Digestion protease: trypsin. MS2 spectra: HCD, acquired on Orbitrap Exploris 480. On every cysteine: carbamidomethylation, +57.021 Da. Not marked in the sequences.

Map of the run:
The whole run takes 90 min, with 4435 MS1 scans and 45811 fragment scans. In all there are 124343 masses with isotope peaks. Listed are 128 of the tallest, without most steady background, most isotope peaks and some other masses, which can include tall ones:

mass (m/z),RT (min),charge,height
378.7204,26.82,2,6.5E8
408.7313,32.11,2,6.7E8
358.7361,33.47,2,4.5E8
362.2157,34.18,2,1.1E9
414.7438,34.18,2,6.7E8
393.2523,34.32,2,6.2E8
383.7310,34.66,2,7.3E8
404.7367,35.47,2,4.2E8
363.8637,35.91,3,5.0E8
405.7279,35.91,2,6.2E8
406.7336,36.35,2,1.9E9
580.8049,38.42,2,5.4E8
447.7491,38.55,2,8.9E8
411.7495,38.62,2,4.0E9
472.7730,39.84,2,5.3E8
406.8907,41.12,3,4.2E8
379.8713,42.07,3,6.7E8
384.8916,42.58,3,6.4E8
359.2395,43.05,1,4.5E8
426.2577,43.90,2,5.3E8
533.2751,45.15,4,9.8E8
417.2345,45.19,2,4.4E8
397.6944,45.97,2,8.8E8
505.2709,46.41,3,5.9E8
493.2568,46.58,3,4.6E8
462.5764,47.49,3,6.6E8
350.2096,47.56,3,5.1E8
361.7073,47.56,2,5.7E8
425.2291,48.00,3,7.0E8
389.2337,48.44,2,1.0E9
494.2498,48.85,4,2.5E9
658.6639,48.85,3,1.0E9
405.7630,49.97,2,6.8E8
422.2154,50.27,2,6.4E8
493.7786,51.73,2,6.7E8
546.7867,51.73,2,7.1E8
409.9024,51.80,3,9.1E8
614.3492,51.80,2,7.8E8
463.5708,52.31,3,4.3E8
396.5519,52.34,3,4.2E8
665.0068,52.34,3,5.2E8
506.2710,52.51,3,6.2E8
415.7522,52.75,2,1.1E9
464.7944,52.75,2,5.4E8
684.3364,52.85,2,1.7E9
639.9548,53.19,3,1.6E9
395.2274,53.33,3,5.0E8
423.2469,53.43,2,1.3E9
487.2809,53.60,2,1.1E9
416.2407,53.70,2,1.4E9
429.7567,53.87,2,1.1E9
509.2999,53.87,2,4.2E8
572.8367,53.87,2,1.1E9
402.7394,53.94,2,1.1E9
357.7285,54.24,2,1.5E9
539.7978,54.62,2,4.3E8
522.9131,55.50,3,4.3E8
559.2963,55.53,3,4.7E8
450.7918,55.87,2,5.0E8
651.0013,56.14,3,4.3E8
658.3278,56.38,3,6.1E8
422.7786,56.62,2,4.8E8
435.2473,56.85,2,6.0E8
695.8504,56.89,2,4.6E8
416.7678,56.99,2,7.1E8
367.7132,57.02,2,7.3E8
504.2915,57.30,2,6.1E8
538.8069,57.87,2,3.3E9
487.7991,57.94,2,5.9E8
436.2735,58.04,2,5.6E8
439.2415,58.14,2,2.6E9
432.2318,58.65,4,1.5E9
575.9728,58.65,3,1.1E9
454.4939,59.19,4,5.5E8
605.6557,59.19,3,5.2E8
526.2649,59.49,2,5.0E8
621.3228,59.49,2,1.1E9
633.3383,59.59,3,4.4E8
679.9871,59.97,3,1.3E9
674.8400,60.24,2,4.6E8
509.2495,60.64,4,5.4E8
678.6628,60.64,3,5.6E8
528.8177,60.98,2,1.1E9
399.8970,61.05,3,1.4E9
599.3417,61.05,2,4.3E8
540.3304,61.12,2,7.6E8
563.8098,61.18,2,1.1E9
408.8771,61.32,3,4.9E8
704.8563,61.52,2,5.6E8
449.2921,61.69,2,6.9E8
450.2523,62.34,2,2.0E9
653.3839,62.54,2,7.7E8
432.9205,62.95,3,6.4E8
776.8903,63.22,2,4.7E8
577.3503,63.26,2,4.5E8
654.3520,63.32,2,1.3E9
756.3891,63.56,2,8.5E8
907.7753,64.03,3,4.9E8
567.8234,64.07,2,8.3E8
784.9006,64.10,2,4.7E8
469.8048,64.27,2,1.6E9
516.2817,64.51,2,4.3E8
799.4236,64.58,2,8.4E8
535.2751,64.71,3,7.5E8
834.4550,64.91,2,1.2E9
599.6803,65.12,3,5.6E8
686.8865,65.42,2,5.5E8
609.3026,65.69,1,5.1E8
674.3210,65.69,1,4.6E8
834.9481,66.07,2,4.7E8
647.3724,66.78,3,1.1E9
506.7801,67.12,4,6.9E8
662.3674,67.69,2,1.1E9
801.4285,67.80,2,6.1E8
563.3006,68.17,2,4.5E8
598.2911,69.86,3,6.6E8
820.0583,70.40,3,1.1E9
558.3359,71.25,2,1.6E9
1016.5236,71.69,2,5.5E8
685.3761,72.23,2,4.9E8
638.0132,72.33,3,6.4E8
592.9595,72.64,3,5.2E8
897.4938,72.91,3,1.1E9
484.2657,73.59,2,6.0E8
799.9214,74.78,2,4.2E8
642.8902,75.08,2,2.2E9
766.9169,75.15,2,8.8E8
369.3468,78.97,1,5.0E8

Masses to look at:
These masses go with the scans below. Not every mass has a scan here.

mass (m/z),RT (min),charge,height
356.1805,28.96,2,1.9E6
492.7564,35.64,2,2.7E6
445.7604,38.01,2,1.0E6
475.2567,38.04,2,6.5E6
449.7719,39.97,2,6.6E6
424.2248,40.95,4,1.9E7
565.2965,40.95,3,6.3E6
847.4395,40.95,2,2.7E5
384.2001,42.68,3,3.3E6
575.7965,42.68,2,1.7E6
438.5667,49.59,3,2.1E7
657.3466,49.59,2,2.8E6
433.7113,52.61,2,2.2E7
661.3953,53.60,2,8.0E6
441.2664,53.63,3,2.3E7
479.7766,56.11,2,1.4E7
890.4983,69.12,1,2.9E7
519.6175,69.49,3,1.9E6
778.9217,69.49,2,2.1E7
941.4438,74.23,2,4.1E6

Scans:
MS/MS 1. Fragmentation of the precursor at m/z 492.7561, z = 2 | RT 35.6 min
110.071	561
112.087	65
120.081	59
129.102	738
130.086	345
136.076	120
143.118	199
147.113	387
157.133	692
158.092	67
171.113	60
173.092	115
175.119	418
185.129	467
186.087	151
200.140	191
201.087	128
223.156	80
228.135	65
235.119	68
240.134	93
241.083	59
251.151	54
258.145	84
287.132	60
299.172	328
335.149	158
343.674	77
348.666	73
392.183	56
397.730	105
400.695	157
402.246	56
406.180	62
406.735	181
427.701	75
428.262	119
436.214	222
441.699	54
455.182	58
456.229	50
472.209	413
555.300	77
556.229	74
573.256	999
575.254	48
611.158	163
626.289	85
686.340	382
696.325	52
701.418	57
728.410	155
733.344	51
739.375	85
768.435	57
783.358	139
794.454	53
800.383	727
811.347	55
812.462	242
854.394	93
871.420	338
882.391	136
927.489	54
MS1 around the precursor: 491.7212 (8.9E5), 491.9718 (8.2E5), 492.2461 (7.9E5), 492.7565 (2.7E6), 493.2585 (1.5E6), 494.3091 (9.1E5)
Marked peaks: 175.119 = y1 +R | 335.149 = y2 +C | 472.209 = y3 +H | 573.256 = y4 +T | 287.132 = y4++ | 686.340 = y5 +L | 343.674 = y5++ | 800.383 = y6 +N | 400.695 = y6++ | 871.420 = y7 +A | 436.214 = y7++ | 185.129 = b2 +LA | 299.172 = b3 +N | 158.092 = y1-NH3 | 455.182 = y3-NH3 | 556.229 = y4-NH3 | 783.358 = y6-NH3 | 392.183 = y6-NH3++ | 854.394 = y7-NH3 | 427.701 = y7-NH3++ | 157.133 = a2 | 186.087 = internal AN | 200.140 = internal NL-CO | 228.135 = internal NL | 110.071 = imm(H) | 112.087 = imm(R-NH3)
Candidate: LANLTHCR
ID confidence: almost certain, 99%

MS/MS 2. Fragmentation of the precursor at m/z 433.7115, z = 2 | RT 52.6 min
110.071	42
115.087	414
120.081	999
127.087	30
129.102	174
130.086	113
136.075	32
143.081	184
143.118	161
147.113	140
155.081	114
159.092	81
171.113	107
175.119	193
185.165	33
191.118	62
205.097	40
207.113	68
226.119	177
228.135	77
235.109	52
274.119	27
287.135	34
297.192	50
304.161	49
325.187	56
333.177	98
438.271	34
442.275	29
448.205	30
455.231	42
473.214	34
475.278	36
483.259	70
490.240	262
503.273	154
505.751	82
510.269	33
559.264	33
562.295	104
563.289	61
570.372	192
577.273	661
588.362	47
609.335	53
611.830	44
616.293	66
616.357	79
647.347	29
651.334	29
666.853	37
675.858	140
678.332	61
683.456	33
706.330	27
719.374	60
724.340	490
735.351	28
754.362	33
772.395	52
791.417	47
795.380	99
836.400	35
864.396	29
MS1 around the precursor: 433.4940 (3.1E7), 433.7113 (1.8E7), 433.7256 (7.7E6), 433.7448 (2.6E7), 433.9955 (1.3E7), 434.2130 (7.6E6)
Marked peaks: 175.119 = y1 +R | 304.161 = y2 +E | 490.240 = y3 +W | 577.273 = y4 +S | 724.340 = y5 +F | 795.380 = y6 +A | 143.081 = b2 +AA | 287.135 = y2-NH3 | 473.214 = y3-NH3 | 559.264 = y4-H2O | 706.330 = y5-H2O | 115.087 = a2 | 207.113 = internal FS-CO | 235.109 = internal FS | 274.119 = internal SW | 120.081 = imm(F) | 159.092 = imm(W)
Candidate: AAFSWER
ID confidence: almost certain, 99%
Probable co-eluting peptide: IGLPGAVLTHRPADGEK (4+, m/z 433.49): 147.113 = y1 | 171.113 = b2 | 333.177 = y3 | 438.271 = b5 | 448.205 = y4 | 616.293 = y6 | 772.395 = y7

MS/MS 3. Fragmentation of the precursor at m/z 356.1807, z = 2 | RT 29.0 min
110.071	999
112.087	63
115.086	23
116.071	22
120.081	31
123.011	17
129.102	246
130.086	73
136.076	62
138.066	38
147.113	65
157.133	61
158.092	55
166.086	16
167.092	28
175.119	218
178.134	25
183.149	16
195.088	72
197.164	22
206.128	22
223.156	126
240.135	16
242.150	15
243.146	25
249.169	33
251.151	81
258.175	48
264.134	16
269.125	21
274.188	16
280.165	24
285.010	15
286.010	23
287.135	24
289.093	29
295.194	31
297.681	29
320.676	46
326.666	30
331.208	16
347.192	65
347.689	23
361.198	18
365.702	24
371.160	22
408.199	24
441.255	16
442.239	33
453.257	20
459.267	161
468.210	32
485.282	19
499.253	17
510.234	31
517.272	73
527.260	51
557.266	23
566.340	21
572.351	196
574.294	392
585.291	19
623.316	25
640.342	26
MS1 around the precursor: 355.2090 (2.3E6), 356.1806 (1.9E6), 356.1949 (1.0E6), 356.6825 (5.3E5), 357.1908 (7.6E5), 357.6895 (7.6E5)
Marked peaks: 175.119 = y1 +R | 517.272 = y5 | 574.294 = y6 +G | 195.088 = b2 +HG | 408.199 = b5 +GGV | 269.125 = b6++ +E | 158.092 = y1-NH3 | 287.135 = y2-NH3 | 442.239 = y4-H2O | 557.266 = y6-NH3 | 167.092 = a2 | 110.071 = imm(H) | 112.087 = imm(R-NH3)
Candidate: HGGGVER
ID confidence: highly likely, 90%

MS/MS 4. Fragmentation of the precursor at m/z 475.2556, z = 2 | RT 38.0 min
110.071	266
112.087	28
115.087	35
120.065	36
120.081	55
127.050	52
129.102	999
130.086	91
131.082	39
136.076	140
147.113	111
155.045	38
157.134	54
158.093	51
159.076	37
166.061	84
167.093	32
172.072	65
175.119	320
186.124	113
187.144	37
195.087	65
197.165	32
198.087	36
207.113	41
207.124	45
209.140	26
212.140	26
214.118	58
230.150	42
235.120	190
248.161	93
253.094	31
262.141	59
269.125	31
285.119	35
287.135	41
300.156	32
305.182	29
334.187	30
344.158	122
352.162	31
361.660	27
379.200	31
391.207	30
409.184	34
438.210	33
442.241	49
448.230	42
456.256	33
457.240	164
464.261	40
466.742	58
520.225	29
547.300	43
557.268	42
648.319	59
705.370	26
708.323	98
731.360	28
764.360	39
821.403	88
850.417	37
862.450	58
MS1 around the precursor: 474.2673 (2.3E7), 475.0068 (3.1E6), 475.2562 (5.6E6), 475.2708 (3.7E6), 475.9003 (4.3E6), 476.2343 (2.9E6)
Marked peaks: 147.113 = y1 +K | 248.161 = y2 +T | 379.200 = y3 +M | 708.323 = y6 +DDV | 821.403 = y7 +I | 129.102 = y1-H2O | 130.086 = y1-NH3 | 230.150 = y2-H2O | 466.742 = precursor-NH3++
Candidate: KIDDVMTK
ID confidence: highly likely, 90%

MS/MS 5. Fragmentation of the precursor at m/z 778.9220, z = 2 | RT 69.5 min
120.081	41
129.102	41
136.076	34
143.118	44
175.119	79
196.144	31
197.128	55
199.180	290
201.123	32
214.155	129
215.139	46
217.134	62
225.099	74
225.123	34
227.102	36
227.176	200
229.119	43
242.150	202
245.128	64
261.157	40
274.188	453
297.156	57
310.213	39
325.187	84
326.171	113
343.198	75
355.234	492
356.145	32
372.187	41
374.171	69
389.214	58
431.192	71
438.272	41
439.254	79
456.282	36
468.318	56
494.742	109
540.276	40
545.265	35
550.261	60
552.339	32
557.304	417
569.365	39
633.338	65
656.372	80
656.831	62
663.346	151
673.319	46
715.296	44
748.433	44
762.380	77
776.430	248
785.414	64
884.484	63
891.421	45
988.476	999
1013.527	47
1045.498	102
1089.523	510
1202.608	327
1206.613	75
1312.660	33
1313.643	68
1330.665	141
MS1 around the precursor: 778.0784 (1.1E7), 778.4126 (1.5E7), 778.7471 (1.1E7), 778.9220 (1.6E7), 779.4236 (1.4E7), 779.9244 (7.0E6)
Marked peaks: 175.119 = y1 +R | 274.188 = y2 +V | 389.214 = y3 +D | 633.338 = y5 +ML | 762.380 = y6 +E | 891.421 = y7 +E | 988.476 = y8 +P | 494.742 = y8++ | 1089.523 = y9 +T | 545.265 = y9++ | 1202.608 = y10 +I | 1330.665 = y11 +Q | 227.176 = b2 +II | 355.234 = b3 +Q | 468.318 = b4 +I | 569.365 = b5 +T | 372.187 = y3-NH3 | 1312.660 = y11-H2O | 1313.643 = y11-NH3 | 656.831 = y11-H2O++ | 552.339 = b5-NH3 | 199.180 = a2 | 197.128 = internal IT-H2O | 201.123 = internal LD-CO | 214.155 = internal IQ-CO | 215.139 = internal IT | 227.102 = internal PE | 229.119 = internal LD | 242.150 = internal IQ | 325.187 = internal QIT-H2O | 343.198 = internal QIT | 356.145 = internal PEE | 374.171 = internal EML | 456.282 = internal IQIT | 715.296 = internal PEEMLD
Candidate: IIQITPEEMLDVR
ID confidence: almost certain, 99%

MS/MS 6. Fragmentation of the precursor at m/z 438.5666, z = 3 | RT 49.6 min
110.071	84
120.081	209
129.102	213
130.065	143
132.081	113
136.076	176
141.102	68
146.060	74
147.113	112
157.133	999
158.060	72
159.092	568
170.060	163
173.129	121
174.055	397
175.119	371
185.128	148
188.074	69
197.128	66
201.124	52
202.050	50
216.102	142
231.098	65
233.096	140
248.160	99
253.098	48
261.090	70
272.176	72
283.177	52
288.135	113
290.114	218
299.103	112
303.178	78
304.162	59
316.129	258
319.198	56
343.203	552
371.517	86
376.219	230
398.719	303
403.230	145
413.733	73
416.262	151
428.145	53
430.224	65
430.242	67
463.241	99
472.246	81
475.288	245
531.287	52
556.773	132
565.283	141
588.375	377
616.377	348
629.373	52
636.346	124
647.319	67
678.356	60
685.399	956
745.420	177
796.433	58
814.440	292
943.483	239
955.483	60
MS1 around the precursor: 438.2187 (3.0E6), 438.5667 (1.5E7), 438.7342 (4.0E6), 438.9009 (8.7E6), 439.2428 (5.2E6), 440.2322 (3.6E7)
Marked peaks: 175.119 = y1 +R | 304.162 = y2 +E | 403.230 = y3 +V | 685.399 = y6 +PGK | 343.203 = y6++ | 814.440 = y7 +E | 943.483 = y8 +E | 472.246 = y8++ | 565.283 = y9++ +W | 185.128 = b2 +AL | 796.433 = y7-H2O | 398.719 = y7-H2O++ | 463.241 = y8-H2O++ | 556.773 = y9-NH3++ | 157.133 = a2 | 283.177 = internal PGK | 288.135 = internal WE-CO | 316.129 = internal WE | 159.092 = imm(W)
Candidate: ALWEEPGKVER
ID confidence: almost certain, 99%

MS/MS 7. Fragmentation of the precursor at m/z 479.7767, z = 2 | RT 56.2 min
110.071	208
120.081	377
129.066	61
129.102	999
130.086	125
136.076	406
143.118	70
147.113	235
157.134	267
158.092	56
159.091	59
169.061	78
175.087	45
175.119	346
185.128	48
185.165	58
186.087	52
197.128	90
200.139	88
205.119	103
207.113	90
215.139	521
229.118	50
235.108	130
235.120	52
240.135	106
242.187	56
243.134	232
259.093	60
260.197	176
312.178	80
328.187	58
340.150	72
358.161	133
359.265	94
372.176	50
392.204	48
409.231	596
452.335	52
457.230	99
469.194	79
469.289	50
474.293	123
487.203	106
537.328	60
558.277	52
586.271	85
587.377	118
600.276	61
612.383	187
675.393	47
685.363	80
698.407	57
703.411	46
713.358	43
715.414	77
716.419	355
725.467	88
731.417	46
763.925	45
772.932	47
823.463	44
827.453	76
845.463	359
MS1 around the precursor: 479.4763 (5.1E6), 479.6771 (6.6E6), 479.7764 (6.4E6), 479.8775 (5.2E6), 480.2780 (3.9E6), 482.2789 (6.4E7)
Marked peaks: 147.113 = y1 +K | 260.197 = y2 +L | 359.265 = y3 +V | 474.293 = y4 +D | 587.377 = y5 +I | 716.419 = y6 +E | 845.463 = y7 +E | 243.134 = b2 +IE | 372.176 = b3 +E | 129.102 = y1-H2O | 130.086 = y1-NH3 | 242.187 = y2-H2O | 698.407 = y6-H2O | 827.453 = y7-H2O | 215.139 = a2 | 328.187 = internal IDV | 340.150 = internal EID-H2O | 358.161 = internal EID | 457.230 = internal EIDV | 487.203 = internal EEID
Candidate: IEEIDVLK
ID confidence: almost certain, 99%

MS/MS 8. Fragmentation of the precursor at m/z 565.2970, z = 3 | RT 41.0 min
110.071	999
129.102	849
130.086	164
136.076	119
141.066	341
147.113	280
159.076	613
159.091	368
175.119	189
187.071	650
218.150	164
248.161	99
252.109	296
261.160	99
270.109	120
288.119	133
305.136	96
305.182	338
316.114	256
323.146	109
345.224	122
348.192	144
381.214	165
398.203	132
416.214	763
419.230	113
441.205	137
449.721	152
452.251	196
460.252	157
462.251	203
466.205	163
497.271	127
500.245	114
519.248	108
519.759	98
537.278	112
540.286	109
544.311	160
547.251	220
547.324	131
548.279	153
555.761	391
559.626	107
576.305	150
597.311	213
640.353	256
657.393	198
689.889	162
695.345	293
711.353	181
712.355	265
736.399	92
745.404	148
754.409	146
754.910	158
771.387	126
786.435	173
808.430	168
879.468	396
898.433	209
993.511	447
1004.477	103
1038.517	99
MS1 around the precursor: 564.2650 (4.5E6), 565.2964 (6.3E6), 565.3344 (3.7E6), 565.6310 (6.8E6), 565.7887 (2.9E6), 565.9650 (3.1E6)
Marked peaks: 147.113 = y1 +K | 416.214 = y4 +PGD | 544.311 = y5 +K | 657.393 = y6 +L | 786.435 = y7 +E | 462.251 = y8++ +H | 1038.517 = y9 +D | 576.305 = y10++ +L | 640.353 = y11++ +K | 689.889 = y12++ +V | 754.409 = y13++ +E | 187.071 = b2 +GE | 316.114 = b3 +E | 771.387 = b7 | 519.248 = b9++ +HE | 129.102 = y1-H2O | 130.086 = y1-NH3 | 398.203 = y4-H2O | 745.404 = y13-H2O++ | 159.076 = a2 | 288.119 = a3 | 559.626 = precursor-NH3+++ | 270.109 = internal PGD | 110.071 = imm(H) | 754.910 = y13++ 13C
Candidate: GEEVKLDHELKPGDK
ID confidence: almost certain, 99%

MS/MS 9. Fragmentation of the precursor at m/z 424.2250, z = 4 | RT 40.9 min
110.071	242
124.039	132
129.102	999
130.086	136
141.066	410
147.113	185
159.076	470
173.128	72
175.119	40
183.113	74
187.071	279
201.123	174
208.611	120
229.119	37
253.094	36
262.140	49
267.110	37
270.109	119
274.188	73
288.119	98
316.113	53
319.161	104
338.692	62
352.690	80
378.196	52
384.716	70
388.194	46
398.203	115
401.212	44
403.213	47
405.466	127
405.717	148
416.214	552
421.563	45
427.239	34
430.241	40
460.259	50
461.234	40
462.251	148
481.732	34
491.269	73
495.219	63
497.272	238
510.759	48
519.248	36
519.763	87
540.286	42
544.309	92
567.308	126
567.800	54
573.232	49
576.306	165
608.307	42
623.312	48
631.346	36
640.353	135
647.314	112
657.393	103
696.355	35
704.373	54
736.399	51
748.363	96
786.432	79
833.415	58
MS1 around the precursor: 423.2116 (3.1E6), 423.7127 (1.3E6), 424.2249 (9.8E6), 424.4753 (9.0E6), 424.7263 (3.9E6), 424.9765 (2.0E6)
The same neutral mass as scan 8, in a different charge state and at about the same time. The peaks in common include that scan's y1, y4, y5, y6, y7, y8++, y10++ and y11++.
Marked peaks: 147.113 = y1 +K | 262.140 = y2 +D | 319.161 = y3 +G | 416.214 = y4 +P | 208.611 = y4++ | 544.309 = y5 +K | 657.393 = y6 +L | 786.432 = y7 +E | 462.251 = y8++ +H | 519.763 = y9++ +D | 576.306 = y10++ +L | 640.353 = y11++ +K | 427.239 = y11+++ | 460.259 = y12+++ +V | 187.071 = b2 +GE | 316.113 = b3 +E | 519.248 = b9++ | 129.102 = y1-H2O | 130.086 = y1-NH3 | 398.203 = y4-H2O | 384.716 = y7-H2O++ | 510.759 = y9-H2O++ | 631.346 = y11-H2O++ | 159.076 = a2 | 288.119 = a3 | 201.123 = internal EV-CO | 229.119 = internal EV | 253.094 = internal DH | 267.110 = internal HE | 270.109 = internal PGD | 495.219 = internal LDHE | 110.071 = imm(H)
Candidate: GEEVKLDHELKPGDK
ID confidence: almost certain, 99%

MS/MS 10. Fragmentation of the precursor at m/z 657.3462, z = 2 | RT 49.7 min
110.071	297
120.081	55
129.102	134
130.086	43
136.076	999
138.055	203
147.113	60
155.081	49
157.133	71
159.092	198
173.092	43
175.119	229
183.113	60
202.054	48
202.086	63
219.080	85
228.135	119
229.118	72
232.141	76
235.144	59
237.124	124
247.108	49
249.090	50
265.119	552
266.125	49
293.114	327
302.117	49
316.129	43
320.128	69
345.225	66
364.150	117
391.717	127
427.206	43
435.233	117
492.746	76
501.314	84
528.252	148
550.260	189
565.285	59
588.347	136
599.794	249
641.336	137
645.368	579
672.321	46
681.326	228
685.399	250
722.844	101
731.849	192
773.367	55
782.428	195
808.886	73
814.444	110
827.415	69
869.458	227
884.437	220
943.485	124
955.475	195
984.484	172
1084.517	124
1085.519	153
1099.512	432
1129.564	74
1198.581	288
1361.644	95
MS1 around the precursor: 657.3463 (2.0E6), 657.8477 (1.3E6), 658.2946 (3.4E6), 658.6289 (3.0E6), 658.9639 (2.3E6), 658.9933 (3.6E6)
The same neutral mass as scan 6, in a different charge state and at about the same time. Recurring here: scan 6's y1, y6, y7, y8 and y9++.
Marked peaks: 175.119 = y1 +R | 588.347 = y5 | 685.399 = y6 +P | 814.444 = y7 +E | 943.485 = y8 +E | 1129.564 = y9 +W | 565.285 = y9++ | 157.133 = a2 | 159.092 = imm(W)
Candidate: ALWEEPGKVER
ID confidence: highly likely, 90%
Probable co-eluting peptide: YEAM[+15.9949]TYVDDSHGSGVLGR (3+, m/z 658.29): 232.141 = y2 | 293.114 = b2 | 345.225 = y3 | 364.150 = b3 | 501.314 = y5 | 645.368 = y7 | 782.428 = y8 | 869.458 = y9 | 984.484 = y10 | 1099.512 = y11 | 1198.581 = y12 | 1361.644 = y13

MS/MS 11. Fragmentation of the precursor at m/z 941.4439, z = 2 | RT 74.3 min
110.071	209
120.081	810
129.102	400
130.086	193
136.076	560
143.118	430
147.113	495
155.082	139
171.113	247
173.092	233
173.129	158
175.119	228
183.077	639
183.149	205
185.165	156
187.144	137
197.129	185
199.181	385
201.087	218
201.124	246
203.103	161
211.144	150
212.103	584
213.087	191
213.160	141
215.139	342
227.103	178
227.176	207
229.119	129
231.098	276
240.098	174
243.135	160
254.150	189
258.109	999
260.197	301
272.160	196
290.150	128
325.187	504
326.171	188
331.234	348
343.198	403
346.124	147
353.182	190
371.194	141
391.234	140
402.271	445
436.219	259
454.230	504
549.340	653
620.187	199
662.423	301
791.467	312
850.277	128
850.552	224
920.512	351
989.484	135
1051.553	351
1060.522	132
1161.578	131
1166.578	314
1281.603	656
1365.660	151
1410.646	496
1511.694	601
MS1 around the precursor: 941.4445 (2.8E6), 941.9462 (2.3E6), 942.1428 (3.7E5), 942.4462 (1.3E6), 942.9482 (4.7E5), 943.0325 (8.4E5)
Marked peaks: 147.113 = y1 +K | 260.197 = y2 +I | 331.234 = y3 +A | 402.271 = y4 +A | 549.340 = y5 +F | 662.423 = y6 +I | 791.467 = y7 +E | 920.512 = y8 +E | 1051.553 = y9 +M | 1166.578 = y10 +D | 1281.603 = y11 +D | 1410.646 = y12 +E | 1511.694 = y13 +T | 201.087 = b2 +EA | 258.109 = b3 +G | 371.194 = b4 +L | 129.102 = y1-H2O | 130.086 = y1-NH3 | 183.077 = b2-H2O | 240.098 = b3-H2O | 353.182 = b4-H2O | 454.230 = b5-H2O | 173.092 = a2 | 343.198 = a4 | 143.118 = internal GL-CO | 171.113 = internal GL | 187.144 = internal LT-CO | 197.129 = internal LT-H2O | 203.103 = internal TE-CO | 213.087 = internal TE-H2O | 215.139 = internal LT | 231.098 = internal TE | 243.135 = internal EI | 254.150 = internal GLT-H2O | 272.160 = internal GLT | 290.150 = internal FAA | 346.124 = internal TED | 120.081 = imm(F)
Candidate: EAGLTEDDMEEIFAAIK
ID confidence: almost certain, 99%

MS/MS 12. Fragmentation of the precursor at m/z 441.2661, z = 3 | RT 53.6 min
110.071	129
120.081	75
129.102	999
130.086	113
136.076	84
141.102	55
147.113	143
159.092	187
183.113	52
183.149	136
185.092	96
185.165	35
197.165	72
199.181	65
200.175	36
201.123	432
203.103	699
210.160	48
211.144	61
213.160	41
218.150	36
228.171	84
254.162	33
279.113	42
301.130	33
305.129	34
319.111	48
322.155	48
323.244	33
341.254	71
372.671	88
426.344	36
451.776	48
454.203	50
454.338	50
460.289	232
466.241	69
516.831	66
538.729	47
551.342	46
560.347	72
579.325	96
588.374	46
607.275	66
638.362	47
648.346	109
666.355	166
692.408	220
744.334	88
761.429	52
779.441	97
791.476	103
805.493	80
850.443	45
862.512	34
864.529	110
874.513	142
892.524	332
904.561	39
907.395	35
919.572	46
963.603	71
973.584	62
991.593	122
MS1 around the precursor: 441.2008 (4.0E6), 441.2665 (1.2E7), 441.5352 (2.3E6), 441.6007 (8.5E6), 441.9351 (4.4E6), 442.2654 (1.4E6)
Marked peaks: 203.103 = y2 +PS | 228.171 = b2 +KV | 341.254 = b3 +I | 454.338 = b4 +I | 919.572 = b8 | 460.289 = b8++ | 516.831 = b9++ +I | 560.347 = b10++ +S | 185.092 = y2-H2O | 850.443 = y8-H2O | 210.160 = b2-H2O | 211.144 = b2-NH3 | 323.244 = b3-H2O | 451.776 = b8-NH3++ | 551.342 = b10-H2O++ | 200.175 = a2 | 426.344 = a4 | 466.241 = internal PRPD | 579.325 = internal PRPDI | 666.355 = internal PRPDIS
Candidate: KVIIPRPDISPS
ID confidence: almost certain, 99%

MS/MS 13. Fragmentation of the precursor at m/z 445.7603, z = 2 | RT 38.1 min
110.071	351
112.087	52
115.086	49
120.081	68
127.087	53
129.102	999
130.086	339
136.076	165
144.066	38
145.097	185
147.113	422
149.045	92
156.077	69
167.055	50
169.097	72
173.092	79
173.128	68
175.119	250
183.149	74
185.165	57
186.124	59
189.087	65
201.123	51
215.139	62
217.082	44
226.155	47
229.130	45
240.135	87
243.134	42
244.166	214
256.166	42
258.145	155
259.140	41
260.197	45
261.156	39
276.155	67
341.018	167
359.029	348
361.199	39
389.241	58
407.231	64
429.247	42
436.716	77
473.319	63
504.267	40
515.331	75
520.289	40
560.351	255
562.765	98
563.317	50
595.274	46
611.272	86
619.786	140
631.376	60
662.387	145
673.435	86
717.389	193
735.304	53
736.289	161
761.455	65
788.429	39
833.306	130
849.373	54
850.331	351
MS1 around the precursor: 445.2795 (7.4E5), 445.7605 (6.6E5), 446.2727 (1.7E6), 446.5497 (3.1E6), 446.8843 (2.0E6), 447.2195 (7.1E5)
Marked peaks: 147.113 = y1 +K | 261.156 = y3 +GG | 631.376 = y7 | 259.140 = b5++ | 129.102 = y1-H2O | 130.086 = y1-NH3 | 186.124 = y2-H2O
Candidate: KMSAVLGGK
ID confidence: about even, 45%

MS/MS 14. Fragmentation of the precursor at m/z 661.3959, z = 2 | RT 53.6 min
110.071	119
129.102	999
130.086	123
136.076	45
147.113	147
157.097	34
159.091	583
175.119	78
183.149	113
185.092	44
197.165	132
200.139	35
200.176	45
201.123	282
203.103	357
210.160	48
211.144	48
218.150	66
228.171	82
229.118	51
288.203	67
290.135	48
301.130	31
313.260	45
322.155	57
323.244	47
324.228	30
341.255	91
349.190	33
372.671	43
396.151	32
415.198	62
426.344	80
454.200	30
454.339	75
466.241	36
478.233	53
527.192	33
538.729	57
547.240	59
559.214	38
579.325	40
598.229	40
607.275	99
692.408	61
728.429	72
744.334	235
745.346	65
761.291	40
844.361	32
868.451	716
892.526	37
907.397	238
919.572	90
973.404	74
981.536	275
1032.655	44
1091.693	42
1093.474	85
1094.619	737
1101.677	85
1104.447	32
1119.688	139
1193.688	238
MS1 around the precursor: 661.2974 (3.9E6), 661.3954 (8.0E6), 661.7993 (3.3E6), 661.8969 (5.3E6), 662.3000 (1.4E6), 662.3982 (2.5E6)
The same neutral mass as scan 12, at another charge and at about the same time. Recurring here: that scan's b2, b3, b4, b8 and y2.
Marked peaks: 203.103 = y2 +PS | 290.135 = y3 +S | 868.451 = y8 | 981.536 = y9 +I | 1094.619 = y10 +I | 1193.688 = y11 +V | 228.171 = b2 +KV | 341.255 = b3 +I | 454.339 = b4 +I | 919.572 = b8 | 1032.655 = b9 +I | 1119.688 = b10 +S | 185.092 = y2-H2O | 210.160 = b2-H2O | 211.144 = b2-NH3 | 323.244 = b3-H2O | 324.228 = b3-NH3 | 1101.677 = b10-H2O | 200.176 = a2 | 313.260 = a3 | 426.344 = a4 | 1091.693 = a10 | 201.123 = internal IS | 229.118 = internal DI | 466.241 = internal PRPD | 579.325 = internal PRPDI
Candidate: KVIIPRPDISPS
ID confidence: almost certain, 99%

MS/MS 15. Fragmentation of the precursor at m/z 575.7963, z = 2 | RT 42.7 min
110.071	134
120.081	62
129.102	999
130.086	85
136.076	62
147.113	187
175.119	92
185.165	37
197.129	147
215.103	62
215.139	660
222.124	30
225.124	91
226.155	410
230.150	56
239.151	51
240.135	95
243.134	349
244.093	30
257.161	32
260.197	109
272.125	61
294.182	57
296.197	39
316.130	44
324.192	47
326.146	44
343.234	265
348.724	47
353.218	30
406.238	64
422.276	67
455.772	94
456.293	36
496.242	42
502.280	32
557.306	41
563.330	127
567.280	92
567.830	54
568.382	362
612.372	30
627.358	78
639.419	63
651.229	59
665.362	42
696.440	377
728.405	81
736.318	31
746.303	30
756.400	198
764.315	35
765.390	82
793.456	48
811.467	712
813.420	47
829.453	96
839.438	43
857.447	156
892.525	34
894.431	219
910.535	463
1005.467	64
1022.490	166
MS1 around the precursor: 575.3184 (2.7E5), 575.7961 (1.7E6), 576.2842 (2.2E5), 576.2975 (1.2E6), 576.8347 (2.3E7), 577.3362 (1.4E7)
Marked peaks: 175.119 = y1 +R | 563.330 = y5 | 765.390 = y7 +SD | 894.431 = y8 +E | 1022.490 = y9 +Q | 257.161 = b2 +KQ | 1005.467 = y9-NH3 | 239.151 = b2-H2O | 240.135 = b2-NH3 | 567.280 = precursor-NH3++ | 120.081 = imm(F)
Candidate: KQESDGFAIR
ID confidence: highly likely, 90%

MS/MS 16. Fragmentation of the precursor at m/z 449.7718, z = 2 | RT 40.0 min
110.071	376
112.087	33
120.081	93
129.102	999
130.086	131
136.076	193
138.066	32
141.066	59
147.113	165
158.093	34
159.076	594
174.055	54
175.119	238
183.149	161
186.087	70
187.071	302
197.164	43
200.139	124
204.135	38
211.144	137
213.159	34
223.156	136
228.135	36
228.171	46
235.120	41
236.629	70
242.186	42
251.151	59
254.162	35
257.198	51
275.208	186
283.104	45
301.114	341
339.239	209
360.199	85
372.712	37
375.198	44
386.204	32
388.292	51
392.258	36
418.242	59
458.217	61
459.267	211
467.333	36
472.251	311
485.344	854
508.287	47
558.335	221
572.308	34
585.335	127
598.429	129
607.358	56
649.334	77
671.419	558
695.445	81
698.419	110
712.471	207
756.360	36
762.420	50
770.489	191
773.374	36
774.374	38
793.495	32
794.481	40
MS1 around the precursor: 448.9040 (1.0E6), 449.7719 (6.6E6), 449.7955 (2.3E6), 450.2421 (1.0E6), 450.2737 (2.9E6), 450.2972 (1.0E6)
Marked peaks: 147.113 = y1 +K | 275.208 = y2 +K | 388.292 = y3 +L | 485.344 = y4 +P | 598.429 = y5 +I | 712.471 = y6 +N | 392.258 = y7++ +A | 187.071 = b2 +DA | 301.114 = b3 +N | 129.102 = y1-H2O | 130.086 = y1-NH3 | 257.198 = y2-H2O | 467.333 = y4-H2O | 695.445 = y6-NH3 | 283.104 = b3-H2O | 159.076 = a2 | 339.239 = internal PLK
Candidate: DANIPLKK
ID confidence: almost certain, 99%

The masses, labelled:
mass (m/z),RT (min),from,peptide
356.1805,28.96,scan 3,HGGGVER
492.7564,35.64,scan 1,LANLTHCR
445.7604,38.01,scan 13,KMSAVLGGK (only a guess)
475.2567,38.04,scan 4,KIDDVMTK
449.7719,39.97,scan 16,DANIPLKK
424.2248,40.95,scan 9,GEEVKLDHELKPGDK
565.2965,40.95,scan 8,GEEVKLDHELKPGDK
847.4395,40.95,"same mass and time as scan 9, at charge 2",GEEVKLDHELKPGDK
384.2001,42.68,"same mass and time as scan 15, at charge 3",KQESDGFAIR
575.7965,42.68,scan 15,KQESDGFAIR
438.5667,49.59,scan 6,ALWEEPGKVER
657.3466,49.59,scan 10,ALWEEPGKVER
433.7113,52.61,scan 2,AAFSWER
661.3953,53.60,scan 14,KVIIPRPDISPS
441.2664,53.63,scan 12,KVIIPRPDISPS
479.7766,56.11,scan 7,IEEIDVLK
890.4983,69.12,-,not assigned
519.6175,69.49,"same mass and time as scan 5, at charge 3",IIQITPEEMLDVR
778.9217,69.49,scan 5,IIQITPEEMLDVR
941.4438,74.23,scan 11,EAGLTEDDMEEIFAAIK